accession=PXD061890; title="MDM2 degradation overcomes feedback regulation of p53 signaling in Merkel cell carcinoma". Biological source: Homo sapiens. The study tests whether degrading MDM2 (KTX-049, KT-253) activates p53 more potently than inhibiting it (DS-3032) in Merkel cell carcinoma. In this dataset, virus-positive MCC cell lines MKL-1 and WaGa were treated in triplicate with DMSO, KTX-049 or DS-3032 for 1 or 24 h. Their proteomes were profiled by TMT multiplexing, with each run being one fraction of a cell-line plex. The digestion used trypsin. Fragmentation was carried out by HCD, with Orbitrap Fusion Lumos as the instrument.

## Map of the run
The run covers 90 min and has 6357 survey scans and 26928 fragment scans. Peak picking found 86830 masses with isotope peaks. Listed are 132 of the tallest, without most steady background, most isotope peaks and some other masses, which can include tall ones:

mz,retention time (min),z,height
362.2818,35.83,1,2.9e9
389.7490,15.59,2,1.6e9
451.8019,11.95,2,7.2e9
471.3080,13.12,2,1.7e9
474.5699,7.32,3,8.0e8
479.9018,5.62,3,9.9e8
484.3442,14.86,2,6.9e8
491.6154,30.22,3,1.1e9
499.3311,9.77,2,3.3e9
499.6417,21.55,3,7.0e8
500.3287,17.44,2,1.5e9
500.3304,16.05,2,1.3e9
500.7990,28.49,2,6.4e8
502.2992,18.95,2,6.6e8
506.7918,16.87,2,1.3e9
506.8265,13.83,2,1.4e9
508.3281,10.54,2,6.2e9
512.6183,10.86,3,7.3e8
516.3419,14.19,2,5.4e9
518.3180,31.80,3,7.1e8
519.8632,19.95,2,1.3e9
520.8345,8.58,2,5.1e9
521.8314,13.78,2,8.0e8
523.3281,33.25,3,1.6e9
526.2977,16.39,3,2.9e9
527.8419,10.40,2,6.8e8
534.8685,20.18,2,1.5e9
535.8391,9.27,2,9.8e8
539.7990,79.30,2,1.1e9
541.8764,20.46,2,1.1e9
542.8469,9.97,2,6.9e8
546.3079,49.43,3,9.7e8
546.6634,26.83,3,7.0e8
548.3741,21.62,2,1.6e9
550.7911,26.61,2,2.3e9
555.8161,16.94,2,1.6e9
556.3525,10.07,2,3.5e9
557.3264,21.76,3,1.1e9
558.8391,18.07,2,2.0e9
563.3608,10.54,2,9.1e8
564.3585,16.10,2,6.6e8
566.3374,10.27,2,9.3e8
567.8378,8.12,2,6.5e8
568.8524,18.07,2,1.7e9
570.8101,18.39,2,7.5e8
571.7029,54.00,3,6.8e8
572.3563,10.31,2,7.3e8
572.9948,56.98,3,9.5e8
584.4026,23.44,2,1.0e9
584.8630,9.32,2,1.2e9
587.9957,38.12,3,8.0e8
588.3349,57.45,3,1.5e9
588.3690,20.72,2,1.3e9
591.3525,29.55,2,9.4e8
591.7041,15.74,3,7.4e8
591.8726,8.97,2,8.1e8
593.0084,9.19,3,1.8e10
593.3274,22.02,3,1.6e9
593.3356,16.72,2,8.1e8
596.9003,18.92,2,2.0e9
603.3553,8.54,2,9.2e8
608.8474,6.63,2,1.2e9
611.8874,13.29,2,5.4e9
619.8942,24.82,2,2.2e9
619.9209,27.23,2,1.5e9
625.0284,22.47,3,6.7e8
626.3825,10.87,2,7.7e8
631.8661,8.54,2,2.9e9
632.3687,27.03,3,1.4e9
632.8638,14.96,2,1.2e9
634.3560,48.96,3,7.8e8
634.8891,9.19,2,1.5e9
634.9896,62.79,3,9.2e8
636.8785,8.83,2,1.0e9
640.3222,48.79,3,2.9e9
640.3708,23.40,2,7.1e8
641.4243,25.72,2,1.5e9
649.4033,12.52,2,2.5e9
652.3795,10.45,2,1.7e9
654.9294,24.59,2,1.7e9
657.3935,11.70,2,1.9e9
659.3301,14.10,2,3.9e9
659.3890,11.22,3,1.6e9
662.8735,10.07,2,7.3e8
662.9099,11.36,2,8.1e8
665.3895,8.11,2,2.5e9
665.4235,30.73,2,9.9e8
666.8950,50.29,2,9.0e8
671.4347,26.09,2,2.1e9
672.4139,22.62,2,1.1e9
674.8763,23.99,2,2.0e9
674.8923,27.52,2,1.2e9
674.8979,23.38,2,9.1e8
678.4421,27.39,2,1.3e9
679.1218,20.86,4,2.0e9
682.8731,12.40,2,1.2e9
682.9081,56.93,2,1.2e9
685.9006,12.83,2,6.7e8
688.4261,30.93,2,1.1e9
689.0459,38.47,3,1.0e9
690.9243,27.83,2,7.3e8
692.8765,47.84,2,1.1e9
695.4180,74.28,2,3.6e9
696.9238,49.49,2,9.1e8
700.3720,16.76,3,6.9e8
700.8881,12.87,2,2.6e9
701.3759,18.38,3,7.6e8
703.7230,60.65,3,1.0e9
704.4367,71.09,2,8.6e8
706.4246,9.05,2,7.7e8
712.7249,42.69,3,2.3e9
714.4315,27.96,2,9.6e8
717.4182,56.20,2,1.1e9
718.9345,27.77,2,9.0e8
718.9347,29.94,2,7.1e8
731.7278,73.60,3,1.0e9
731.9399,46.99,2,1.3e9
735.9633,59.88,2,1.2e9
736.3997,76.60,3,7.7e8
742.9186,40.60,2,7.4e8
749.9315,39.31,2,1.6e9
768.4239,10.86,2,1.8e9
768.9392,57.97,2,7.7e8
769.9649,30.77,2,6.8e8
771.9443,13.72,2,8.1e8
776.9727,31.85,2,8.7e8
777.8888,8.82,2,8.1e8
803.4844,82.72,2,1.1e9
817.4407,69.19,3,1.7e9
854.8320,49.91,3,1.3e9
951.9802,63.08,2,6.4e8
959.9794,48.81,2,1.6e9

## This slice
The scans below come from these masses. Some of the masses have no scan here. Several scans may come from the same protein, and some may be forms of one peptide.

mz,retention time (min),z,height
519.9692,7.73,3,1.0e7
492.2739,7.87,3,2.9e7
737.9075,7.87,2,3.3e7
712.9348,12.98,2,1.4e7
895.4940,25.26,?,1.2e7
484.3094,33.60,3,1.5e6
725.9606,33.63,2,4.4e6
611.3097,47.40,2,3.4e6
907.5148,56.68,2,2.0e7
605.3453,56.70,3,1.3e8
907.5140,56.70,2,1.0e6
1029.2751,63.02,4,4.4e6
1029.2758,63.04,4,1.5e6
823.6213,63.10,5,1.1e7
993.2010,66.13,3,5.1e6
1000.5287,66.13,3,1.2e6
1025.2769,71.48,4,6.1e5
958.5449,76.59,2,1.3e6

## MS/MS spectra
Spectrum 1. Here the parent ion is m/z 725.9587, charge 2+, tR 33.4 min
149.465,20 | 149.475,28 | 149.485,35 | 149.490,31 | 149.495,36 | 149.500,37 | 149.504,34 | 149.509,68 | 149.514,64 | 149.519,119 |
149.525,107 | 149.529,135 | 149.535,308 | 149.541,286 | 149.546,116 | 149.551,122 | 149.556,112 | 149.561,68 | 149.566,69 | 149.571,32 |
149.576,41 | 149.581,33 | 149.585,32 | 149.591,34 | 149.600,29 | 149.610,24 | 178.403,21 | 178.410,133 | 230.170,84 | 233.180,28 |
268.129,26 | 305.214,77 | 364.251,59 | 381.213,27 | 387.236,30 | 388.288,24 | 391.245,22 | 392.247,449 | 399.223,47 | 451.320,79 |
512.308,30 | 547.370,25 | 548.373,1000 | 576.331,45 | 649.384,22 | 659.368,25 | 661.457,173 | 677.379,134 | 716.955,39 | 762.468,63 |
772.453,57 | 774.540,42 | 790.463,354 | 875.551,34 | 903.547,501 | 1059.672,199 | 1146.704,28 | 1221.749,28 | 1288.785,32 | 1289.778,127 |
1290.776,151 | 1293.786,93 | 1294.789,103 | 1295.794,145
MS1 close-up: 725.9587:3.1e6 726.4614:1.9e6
Match: (+304.21)-SPSTLLPK(+304.21), confident
Source protein: Microtubule-associated protein 4 (MAP4, P27816)
Assigned peaks:
451.32  y1
548.37  y2
661.46  y3
774.54  y4
1059.67  y7
392.25  b1
576.33  b3
677.38  b4
790.46  b5
903.55  b6
659.37  b4-H2O
772.45  b5-H2O
364.25  a1
649.38  a4
762.47  a5
875.55  a6
716.96  parent-H2O 2+
399.22  PSTL internal
512.31  PSTLL internal
305.21  whole tag

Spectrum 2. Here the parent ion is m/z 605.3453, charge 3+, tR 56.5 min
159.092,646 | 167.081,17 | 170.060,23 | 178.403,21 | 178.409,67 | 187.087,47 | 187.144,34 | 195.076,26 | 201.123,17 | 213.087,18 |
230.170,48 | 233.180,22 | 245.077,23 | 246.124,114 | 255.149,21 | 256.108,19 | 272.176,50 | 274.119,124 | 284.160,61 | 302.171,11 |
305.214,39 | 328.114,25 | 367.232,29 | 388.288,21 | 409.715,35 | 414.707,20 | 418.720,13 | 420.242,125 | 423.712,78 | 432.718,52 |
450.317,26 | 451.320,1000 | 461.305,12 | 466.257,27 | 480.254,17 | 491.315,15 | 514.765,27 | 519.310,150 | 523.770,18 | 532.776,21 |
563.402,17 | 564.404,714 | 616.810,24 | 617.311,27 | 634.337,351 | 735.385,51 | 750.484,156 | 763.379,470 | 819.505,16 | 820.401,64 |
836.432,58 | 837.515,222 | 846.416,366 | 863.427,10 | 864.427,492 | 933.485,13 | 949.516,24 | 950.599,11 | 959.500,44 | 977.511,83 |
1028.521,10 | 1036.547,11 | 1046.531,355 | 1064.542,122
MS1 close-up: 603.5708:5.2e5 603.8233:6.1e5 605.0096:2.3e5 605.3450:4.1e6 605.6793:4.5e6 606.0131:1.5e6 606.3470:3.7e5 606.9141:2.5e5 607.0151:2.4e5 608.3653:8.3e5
Match: (+304.21)-DVDETISWIK(+304.21), confident
Source protein: Spectrin alpha chain, non-erythrocytic 1 (SPTAN1, Q13813)
Assigned peaks:
451.32  y1
564.40  y2
750.48  y3
837.52  y4
950.60  y5
420.24  b1
519.31  b2
634.34  b3
763.38  b4
864.43  b5
977.51  b6
1064.54  b7
367.23  y3-NH3 2+
819.51  y4-H2O
846.42  b5-H2O
959.50  b6-H2O
1046.53  b7-H2O
491.32  a2
735.39  a4
836.43  a5
949.52  a6
1036.55  a7
201.12  IS internal
245.08  DE internal
246.12  SW-CO internal
256.11  SW-H2O internal
274.12  SW internal
284.16  TIS-H2O internal
302.17  TIS internal
159.09  W immonium
305.21  whole tag

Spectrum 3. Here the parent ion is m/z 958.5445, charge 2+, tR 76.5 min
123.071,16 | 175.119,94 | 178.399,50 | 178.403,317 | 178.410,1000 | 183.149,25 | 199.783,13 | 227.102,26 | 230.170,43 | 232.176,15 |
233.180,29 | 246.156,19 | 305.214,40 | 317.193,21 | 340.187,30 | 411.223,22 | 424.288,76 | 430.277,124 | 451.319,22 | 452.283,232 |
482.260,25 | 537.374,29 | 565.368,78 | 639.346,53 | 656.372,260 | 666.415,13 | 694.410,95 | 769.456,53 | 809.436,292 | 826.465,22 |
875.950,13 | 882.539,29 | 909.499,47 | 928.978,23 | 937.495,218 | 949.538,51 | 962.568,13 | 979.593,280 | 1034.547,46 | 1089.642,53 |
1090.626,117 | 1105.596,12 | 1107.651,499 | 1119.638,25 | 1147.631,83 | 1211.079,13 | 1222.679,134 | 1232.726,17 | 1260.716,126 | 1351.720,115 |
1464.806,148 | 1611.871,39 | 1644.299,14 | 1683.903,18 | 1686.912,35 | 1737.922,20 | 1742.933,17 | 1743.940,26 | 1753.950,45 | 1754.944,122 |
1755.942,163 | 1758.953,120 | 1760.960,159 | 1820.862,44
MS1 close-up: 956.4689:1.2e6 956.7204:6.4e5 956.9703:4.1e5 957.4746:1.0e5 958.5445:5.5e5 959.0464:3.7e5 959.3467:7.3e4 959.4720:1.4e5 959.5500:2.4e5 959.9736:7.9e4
Match: (+304.21)-FLEDQPIIPELAAR, confident
Source protein: Anoctamin-8 (ANO8, Q9HCE9)
Assigned peaks:
175.12  y1
246.16  y2
317.19  y3
430.28  y4
656.37  y6
769.46  y7
882.54  y8
979.59  y9
1107.65  y10
1222.68  y11
1351.72  y12
1464.81  y13
452.28  b1
565.37  b2
694.41  b3
809.44  b4
937.50  b5
1034.55  b6
1147.63  b7
1260.72  b8
639.35  y6-NH3
962.57  y9-NH3
1089.64  y10-H2O
1090.63  y10-NH3
424.29  a1
537.37  a2
666.42  a3
909.50  a5
1119.64  a7
1232.73  a8
949.54  parent-H2O 2+
227.10  PE internal
340.19  IPE internal
411.22  PELA internal
482.26  PELAA internal
305.21  whole tag

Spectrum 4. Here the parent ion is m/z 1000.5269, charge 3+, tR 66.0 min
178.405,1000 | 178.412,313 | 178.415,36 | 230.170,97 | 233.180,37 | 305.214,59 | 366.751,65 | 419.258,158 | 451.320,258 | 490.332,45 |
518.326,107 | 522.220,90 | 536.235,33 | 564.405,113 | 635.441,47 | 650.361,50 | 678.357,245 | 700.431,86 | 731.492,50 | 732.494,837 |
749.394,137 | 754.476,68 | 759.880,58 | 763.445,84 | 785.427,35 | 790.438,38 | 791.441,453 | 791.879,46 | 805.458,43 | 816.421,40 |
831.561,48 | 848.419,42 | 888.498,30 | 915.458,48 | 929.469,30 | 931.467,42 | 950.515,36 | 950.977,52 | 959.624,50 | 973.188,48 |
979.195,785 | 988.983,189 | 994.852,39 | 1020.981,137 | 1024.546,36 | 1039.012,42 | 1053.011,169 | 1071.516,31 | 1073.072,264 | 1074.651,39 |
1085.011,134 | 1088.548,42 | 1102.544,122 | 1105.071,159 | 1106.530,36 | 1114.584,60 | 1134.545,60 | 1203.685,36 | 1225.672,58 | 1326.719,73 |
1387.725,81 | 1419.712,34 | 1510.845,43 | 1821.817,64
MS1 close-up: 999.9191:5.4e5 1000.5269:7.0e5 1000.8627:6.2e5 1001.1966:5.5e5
Match: (+304.21)-NVC(+57.02)LPPEM(+15.99)EVALTEDQVPALK(+304.21) with a sodium ion in place of a proton (+21.982 Da); the site is not settled, probable
Source protein: Microtubule-associated protein 4 (MAP4, P27816)
Assigned peaks:
451.32  y1
564.41  y2
635.44  y3
732.49  y4
366.75  y4 2+
831.56  y5
959.62  y6
1074.65  y7
1225.67  y8
1326.72  y9
1510.85  y11
805.46  y12 2+
1105.07  y17 2+
419.26  b1
518.33  b2
678.36  b3
791.44  b4
888.50  b5
1114.58  b7
1073.07  y17-CH4SO 2+
490.33  a2
650.36  a3
763.45  a4
979.20  parent-CH4SO 3+
994.85  parent-NH3 3+
305.21  whole tag

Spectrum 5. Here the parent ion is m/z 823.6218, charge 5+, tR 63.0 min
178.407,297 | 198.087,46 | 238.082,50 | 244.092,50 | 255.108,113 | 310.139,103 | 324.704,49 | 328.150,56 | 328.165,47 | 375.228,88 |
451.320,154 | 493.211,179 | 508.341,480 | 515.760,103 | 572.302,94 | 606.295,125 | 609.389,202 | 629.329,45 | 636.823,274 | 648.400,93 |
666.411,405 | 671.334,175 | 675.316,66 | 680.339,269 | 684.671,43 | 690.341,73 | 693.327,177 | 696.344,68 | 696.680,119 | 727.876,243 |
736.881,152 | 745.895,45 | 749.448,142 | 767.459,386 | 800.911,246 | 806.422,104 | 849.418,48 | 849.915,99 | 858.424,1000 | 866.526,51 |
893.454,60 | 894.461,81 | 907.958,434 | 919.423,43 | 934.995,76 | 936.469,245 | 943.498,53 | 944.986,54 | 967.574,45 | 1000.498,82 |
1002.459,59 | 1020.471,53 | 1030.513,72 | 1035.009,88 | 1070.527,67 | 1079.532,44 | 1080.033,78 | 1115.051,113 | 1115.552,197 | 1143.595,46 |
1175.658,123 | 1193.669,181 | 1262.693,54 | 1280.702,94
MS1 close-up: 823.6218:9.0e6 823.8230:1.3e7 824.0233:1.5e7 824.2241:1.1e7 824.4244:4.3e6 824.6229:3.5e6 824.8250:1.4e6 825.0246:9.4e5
Match: (+304.21)-GISEDSHLESLQDVGQSAAPTFM(+15.99)ISPETVTGTGK(+304.21), confident
Source protein: Microtubule-associated protein 4 (MAP4, P27816)
Assigned peaks:
451.32  y1
508.34  y2
609.39  y3
666.41  y4
767.46  y5
866.53  y6
967.57  y7
1193.67  y9
1280.70  y10
943.50  y15 2+
806.42  b5
893.45  b6
1030.51  b7
515.76  b7 2+
1143.60  b8
572.30  b8 2+
636.82  b9 2+
680.34  b10 2+
736.88  b11 2+
800.91  b12 2+
858.42  b13 2+
907.96  b14 2+
936.47  b15 2+
1000.50  b16 2+
1079.53  b18 2+
1115.05  b19 2+
648.40  y4-H2O
324.70  y4-H2O 2+
749.45  y5-H2O
375.23  y5-H2O 2+
1175.66  y9-H2O
1262.69  y10-H2O
671.33  b10-H2O 2+
727.88  b11-H2O 2+
849.42  b13-H2O 2+
849.92  b13-NH3 2+
1035.01  b17-H2O 2+
1070.53  b18-H2O 2+
244.09  QD internal
310.14  PET-H2O internal
328.15  PET internal
493.21  PTFM(+15.99) internal
606.30  PTFM(+15.99)I internal
693.33  PTFM(+15.99)IS internal
1080.03  b18 2+ isotope
1115.55  b19 2+ isotope

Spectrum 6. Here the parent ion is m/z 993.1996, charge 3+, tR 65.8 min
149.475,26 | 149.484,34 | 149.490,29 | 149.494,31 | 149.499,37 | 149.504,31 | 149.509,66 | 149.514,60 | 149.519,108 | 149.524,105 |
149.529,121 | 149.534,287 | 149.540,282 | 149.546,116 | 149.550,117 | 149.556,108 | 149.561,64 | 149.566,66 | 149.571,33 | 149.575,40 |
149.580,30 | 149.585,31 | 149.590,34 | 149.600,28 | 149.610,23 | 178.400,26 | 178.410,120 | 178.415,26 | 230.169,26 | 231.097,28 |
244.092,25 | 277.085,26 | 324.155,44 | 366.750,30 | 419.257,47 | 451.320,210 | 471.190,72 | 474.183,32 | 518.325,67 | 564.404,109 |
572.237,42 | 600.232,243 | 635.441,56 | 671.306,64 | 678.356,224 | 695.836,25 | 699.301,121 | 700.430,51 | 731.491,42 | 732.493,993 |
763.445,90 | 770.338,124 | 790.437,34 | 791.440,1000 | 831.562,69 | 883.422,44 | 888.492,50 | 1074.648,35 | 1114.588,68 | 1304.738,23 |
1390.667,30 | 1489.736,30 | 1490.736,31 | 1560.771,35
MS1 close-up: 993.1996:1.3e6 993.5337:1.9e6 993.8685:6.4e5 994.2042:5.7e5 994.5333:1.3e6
Against scan 4, this peptide measures about 21.98 Da lighter. Recurring here: scan 4's b7, y1, y2, y3, y4, y4 2+, y5 and y7. Shifted by that mass: scan 4's y9 to 1304.74.
Match: (+304.21)-NVC(+57.02)LPPEM(+15.99)EVALTEDQVPALK(+304.21), confident
Source protein: Microtubule-associated protein 4 (MAP4, P27816)
Assigned peaks:
451.32  y1
564.40  y2
635.44  y3
732.49  y4
366.75  y4 2+
831.56  y5
1074.65  y7
1304.74  y9
419.26  b1
518.33  b2
678.36  b3
791.44  b4
888.49  b5
1114.59  b7
1390.67  b9
1489.74  b10
1560.77  b11
763.45  a4
231.10  TE internal
244.09  DQ internal
277.09  EM(+15.99) internal
324.16  PPE internal
471.19  PPEM(+15.99) internal
474.18  TEDQ internal
600.23  PPEM(+15.99)E internal
699.30  PPEM(+15.99)EV internal
1490.74  b10 isotope

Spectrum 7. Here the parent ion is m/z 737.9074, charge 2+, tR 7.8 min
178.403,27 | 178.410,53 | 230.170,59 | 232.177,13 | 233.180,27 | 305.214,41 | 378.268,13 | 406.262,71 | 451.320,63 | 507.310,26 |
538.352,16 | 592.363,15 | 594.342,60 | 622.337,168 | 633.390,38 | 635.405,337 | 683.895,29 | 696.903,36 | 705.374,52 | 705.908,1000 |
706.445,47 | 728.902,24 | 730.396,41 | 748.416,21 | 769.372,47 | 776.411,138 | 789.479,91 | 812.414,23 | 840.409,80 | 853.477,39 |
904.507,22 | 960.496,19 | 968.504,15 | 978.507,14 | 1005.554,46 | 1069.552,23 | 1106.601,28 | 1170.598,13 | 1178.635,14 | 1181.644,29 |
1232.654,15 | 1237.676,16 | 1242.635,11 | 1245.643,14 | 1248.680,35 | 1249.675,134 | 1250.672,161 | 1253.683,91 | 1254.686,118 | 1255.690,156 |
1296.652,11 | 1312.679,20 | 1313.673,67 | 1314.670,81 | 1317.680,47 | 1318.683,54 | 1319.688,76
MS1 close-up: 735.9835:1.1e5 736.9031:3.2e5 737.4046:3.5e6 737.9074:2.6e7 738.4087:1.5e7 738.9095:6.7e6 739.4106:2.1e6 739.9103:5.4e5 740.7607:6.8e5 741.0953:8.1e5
Match: (+304.21)-TTDM(+15.99)APSK(+304.21), confident
Source protein: Microtubule-associated protein 4 (MAP4, P27816)
Assigned peaks:
451.32  y1
538.35  y2
635.41  y3
706.45  y4
853.48  y5
968.50  y6
1069.55  y7
406.26  b1
507.31  b2
622.34  b3
769.37  b4
840.41  b5
789.48  y5-CH4SO
904.51  y6-CH4SO
1005.55  y7-CH4SO
705.37  b4-CH4SO
776.41  b5-CH4SO
960.50  b7-CH4SO
378.27  a1
594.34  a3
812.41  a5
705.91  parent-CH4SO 2+
728.90  parent-H2O 2+
305.21  whole tag

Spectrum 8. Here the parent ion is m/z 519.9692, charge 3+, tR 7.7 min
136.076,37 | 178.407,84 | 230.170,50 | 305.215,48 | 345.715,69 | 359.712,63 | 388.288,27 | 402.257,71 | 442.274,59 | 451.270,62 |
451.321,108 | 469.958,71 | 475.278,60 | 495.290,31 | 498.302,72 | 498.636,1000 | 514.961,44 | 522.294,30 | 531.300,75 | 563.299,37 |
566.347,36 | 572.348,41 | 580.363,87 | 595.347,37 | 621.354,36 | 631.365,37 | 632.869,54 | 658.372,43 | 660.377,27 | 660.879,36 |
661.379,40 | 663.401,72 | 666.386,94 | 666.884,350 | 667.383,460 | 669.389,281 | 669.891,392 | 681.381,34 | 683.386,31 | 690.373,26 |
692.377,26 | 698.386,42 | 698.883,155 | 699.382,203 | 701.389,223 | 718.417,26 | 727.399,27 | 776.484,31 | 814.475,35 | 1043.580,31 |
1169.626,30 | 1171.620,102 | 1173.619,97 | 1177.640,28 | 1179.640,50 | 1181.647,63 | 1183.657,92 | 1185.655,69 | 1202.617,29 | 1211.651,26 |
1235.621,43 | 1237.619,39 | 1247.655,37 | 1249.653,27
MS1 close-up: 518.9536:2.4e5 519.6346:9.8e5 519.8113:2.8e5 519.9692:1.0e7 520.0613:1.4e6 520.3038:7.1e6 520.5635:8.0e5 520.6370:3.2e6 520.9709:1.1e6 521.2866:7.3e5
Match: (+304.21)-RQELM(+15.99)EK(+304.21), probable
Source protein: A-kinase anchor protein 8 (AKAP8, O43823)
Assigned peaks:
451.32  y1
580.36  y2
727.40  y3
718.42  b3
359.71  b3 2+
663.40  y3-CH4SO
776.48  y4-CH4SO
572.35  b2-NH3
701.39  b3-NH3
814.48  b4-NH3
1043.58  b6-CH4SO
498.64  parent-CH4SO 3+
305.22  whole tag

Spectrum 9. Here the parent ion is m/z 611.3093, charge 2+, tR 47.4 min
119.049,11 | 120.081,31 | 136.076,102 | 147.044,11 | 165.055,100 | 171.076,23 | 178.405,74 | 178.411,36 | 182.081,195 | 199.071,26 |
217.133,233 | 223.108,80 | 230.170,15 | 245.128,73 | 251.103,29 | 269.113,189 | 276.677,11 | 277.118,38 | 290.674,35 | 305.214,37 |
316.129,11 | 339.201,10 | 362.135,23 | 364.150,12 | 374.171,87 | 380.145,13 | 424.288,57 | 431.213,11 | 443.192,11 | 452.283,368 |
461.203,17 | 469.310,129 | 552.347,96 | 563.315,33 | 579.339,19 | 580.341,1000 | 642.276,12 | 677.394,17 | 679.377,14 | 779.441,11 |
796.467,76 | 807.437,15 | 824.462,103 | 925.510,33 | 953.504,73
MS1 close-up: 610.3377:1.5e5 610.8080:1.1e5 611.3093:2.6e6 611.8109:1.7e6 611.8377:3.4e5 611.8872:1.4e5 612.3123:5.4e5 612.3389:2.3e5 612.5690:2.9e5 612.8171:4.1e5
Match: (+304.21)-FQPFESY, confident
Source protein: A-kinase anchor protein 8 (AKAP8, O43823)
Assigned peaks:
182.08  y1
269.11  y2
642.28  y5
452.28  b1
580.34  b2
677.39  b3
824.46  b4
953.50  b5
251.10  y2-H2O
380.15  y3-H2O
563.32  b2-NH3
807.44  b4-NH3
424.29  a1
552.35  a2
796.47  a4
925.51  a5
217.13  PF-CO internal
245.13  PF internal
277.12  FE internal
364.15  FES internal
374.17  PFE internal
461.20  PFES internal
120.08  F immonium
136.08  Y immonium
305.21  whole tag

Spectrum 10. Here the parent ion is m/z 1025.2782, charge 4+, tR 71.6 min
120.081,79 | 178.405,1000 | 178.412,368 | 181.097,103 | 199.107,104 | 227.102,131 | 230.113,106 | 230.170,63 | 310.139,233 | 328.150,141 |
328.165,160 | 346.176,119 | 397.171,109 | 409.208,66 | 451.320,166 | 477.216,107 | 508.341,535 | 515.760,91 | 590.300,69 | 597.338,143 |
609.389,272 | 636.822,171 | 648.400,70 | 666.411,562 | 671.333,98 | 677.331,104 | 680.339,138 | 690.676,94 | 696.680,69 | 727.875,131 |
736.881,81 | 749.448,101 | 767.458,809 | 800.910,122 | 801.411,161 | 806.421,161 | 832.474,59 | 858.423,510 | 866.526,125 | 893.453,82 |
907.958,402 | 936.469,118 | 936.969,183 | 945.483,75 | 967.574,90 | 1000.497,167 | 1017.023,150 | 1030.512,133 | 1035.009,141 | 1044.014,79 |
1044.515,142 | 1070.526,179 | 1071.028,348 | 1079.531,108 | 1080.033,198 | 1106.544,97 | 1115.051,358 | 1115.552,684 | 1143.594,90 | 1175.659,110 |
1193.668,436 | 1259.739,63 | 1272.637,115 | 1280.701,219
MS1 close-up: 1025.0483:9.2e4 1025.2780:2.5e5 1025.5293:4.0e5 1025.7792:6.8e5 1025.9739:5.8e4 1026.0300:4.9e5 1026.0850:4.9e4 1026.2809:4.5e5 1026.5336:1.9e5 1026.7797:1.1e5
Relative to scan 5, this peptide measures about 15.99 Da lighter. Recurring here: scan 5's y2, y3, y4, y5, y6, y7, y9 and y10.
Match: (+304.21)-GISEDSHLESLQDVGQSAAPTFMISPETVTGTGK(+304.21), confident
Source protein: Microtubule-associated protein 4 (MAP4, P27816)
Assigned peaks:
451.32  y1
508.34  y2
609.39  y3
666.41  y4
767.46  y5
866.53  y6
967.57  y7
1193.67  y9
597.34  y9 2+
1280.70  y10
806.42  b5
893.45  b6
1030.51  b7
515.76  b7 2+
1143.59  b8
1272.64  b9
636.82  b9 2+
680.34  b10 2+
736.88  b11 2+
800.91  b12 2+
858.42  b13 2+
907.96  b14 2+
936.47  b15 2+
1000.50  b16 2+
1044.01  b17 2+
1079.53  b18 2+
1115.05  b19 2+
648.40  y4-H2O
749.45  y5-H2O
1175.66  y9-H2O
671.33  b10-H2O 2+
727.88  b11-H2O 2+
1035.01  b17-H2O 2+
1070.53  b18-H2O 2+
1071.03  b18-NH3 2+
1106.54  b19-NH3 2+
181.10  PT-H2O internal
199.11  PT internal
227.10  PE internal
230.11  SAA internal
310.14  PET-H2O internal
328.15  PET internal
328.17  PTF-H2O internal
346.18  PTF internal
477.22  PTFM internal
590.30  PTFMI internal
677.33  PTFMIS internal
120.08  F immonium
801.41  b12 2+ isotope
936.97  b15 2+ isotope
1044.52  b17 2+ isotope
1080.03  b18 2+ isotope
1115.55  b19 2+ isotope

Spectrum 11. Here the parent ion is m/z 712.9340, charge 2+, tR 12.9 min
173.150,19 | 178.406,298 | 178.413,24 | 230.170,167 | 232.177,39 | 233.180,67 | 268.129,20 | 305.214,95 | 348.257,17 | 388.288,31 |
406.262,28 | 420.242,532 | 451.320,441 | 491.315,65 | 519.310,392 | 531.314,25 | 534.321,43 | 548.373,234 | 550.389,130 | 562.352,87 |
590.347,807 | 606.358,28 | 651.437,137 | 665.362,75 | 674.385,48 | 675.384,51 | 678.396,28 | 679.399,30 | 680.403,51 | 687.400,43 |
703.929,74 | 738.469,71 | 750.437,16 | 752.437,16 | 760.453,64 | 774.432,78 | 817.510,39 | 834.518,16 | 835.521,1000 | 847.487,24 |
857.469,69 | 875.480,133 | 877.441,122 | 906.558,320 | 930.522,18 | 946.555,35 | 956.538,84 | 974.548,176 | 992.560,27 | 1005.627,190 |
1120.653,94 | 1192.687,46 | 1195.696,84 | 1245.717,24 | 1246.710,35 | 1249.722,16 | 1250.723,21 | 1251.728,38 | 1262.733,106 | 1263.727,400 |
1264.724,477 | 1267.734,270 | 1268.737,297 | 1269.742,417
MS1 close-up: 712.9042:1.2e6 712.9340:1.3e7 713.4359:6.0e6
Match: (+304.21)-DVAPSTVK(+304.21), confident
Source protein: Microtubule-associated protein 4 (MAP4, P27816)
Assigned peaks:
451.32  y1
550.39  y2
651.44  y3
738.47  y4
835.52  y5
906.56  y6
1005.63  y7
420.24  b1
519.31  b2
590.35  b3
687.40  b4
774.43  b5
875.48  b6
974.55  b7
817.51  y5-H2O
857.47  b6-H2O
956.54  b7-H2O
491.32  a2
562.35  a3
847.49  a6
946.56  a7
703.93  parent-H2O 2+
305.21  whole tag

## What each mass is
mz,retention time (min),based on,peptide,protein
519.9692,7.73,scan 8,(+304.21)-RQELM(+15.99)EK(+304.21),AKAP8
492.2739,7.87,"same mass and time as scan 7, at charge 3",(+304.21)-TTDM(+15.99)APSK(+304.21),MAP4
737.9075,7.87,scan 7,(+304.21)-TTDM(+15.99)APSK(+304.21),MAP4
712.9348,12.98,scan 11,(+304.21)-DVAPSTVK(+304.21),MAP4
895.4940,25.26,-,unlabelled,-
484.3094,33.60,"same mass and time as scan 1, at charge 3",(+304.21)-SPSTLLPK(+304.21),MAP4
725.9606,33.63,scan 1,(+304.21)-SPSTLLPK(+304.21),MAP4
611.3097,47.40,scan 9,(+304.21)-FQPFESY,AKAP8
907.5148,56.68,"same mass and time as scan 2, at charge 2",(+304.21)-DVDETISWIK(+304.21),SPTAN1
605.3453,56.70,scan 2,(+304.21)-DVDETISWIK(+304.21),SPTAN1
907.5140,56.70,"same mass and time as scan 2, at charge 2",(+304.21)-DVDETISWIK(+304.21),SPTAN1
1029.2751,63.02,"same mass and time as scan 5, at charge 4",(+304.21)-GISEDSHLESLQDVGQSAAPTFM(+15.99)ISPETVTGTGK(+304.21),MAP4
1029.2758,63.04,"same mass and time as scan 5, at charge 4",(+304.21)-GISEDSHLESLQDVGQSAAPTFM(+15.99)ISPETVTGTGK(+304.21),MAP4
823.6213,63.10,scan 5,(+304.21)-GISEDSHLESLQDVGQSAAPTFM(+15.99)ISPETVTGTGK(+304.21),MAP4
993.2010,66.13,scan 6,(+304.21)-NVC(+57.02)LPPEM(+15.99)EVALTEDQVPALK(+304.21),MAP4
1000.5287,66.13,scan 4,"(+304.21)-NVC(+57.02)LPPEM(+15.99)EVALTEDQVPALK(+304.21) and a sodium ion in place of a proton (+21.982 Da), position not fixed by the fragments",MAP4
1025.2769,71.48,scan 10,(+304.21)-GISEDSHLESLQDVGQSAAPTFMISPETVTGTGK(+304.21),MAP4
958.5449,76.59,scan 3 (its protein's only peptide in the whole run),(+304.21)-FLEDQPIIPELAAR,ANO8 (rests on one peptide)

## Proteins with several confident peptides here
- Scans 1, 4, 5, 6, 7, 10 and 11: 5 peptides of Microtubule-associated protein 4 (MAP4, P27816). These scans cover residues 247-254, 491-498, 533-553, 600-633 and 825-832 of its 1152 residues.
- Scans 8 and 9: 2 peptides of A-kinase anchor protein 8 (AKAP8, O43823). These scans cover residues 128-134 and 448-454 of its 692 residues.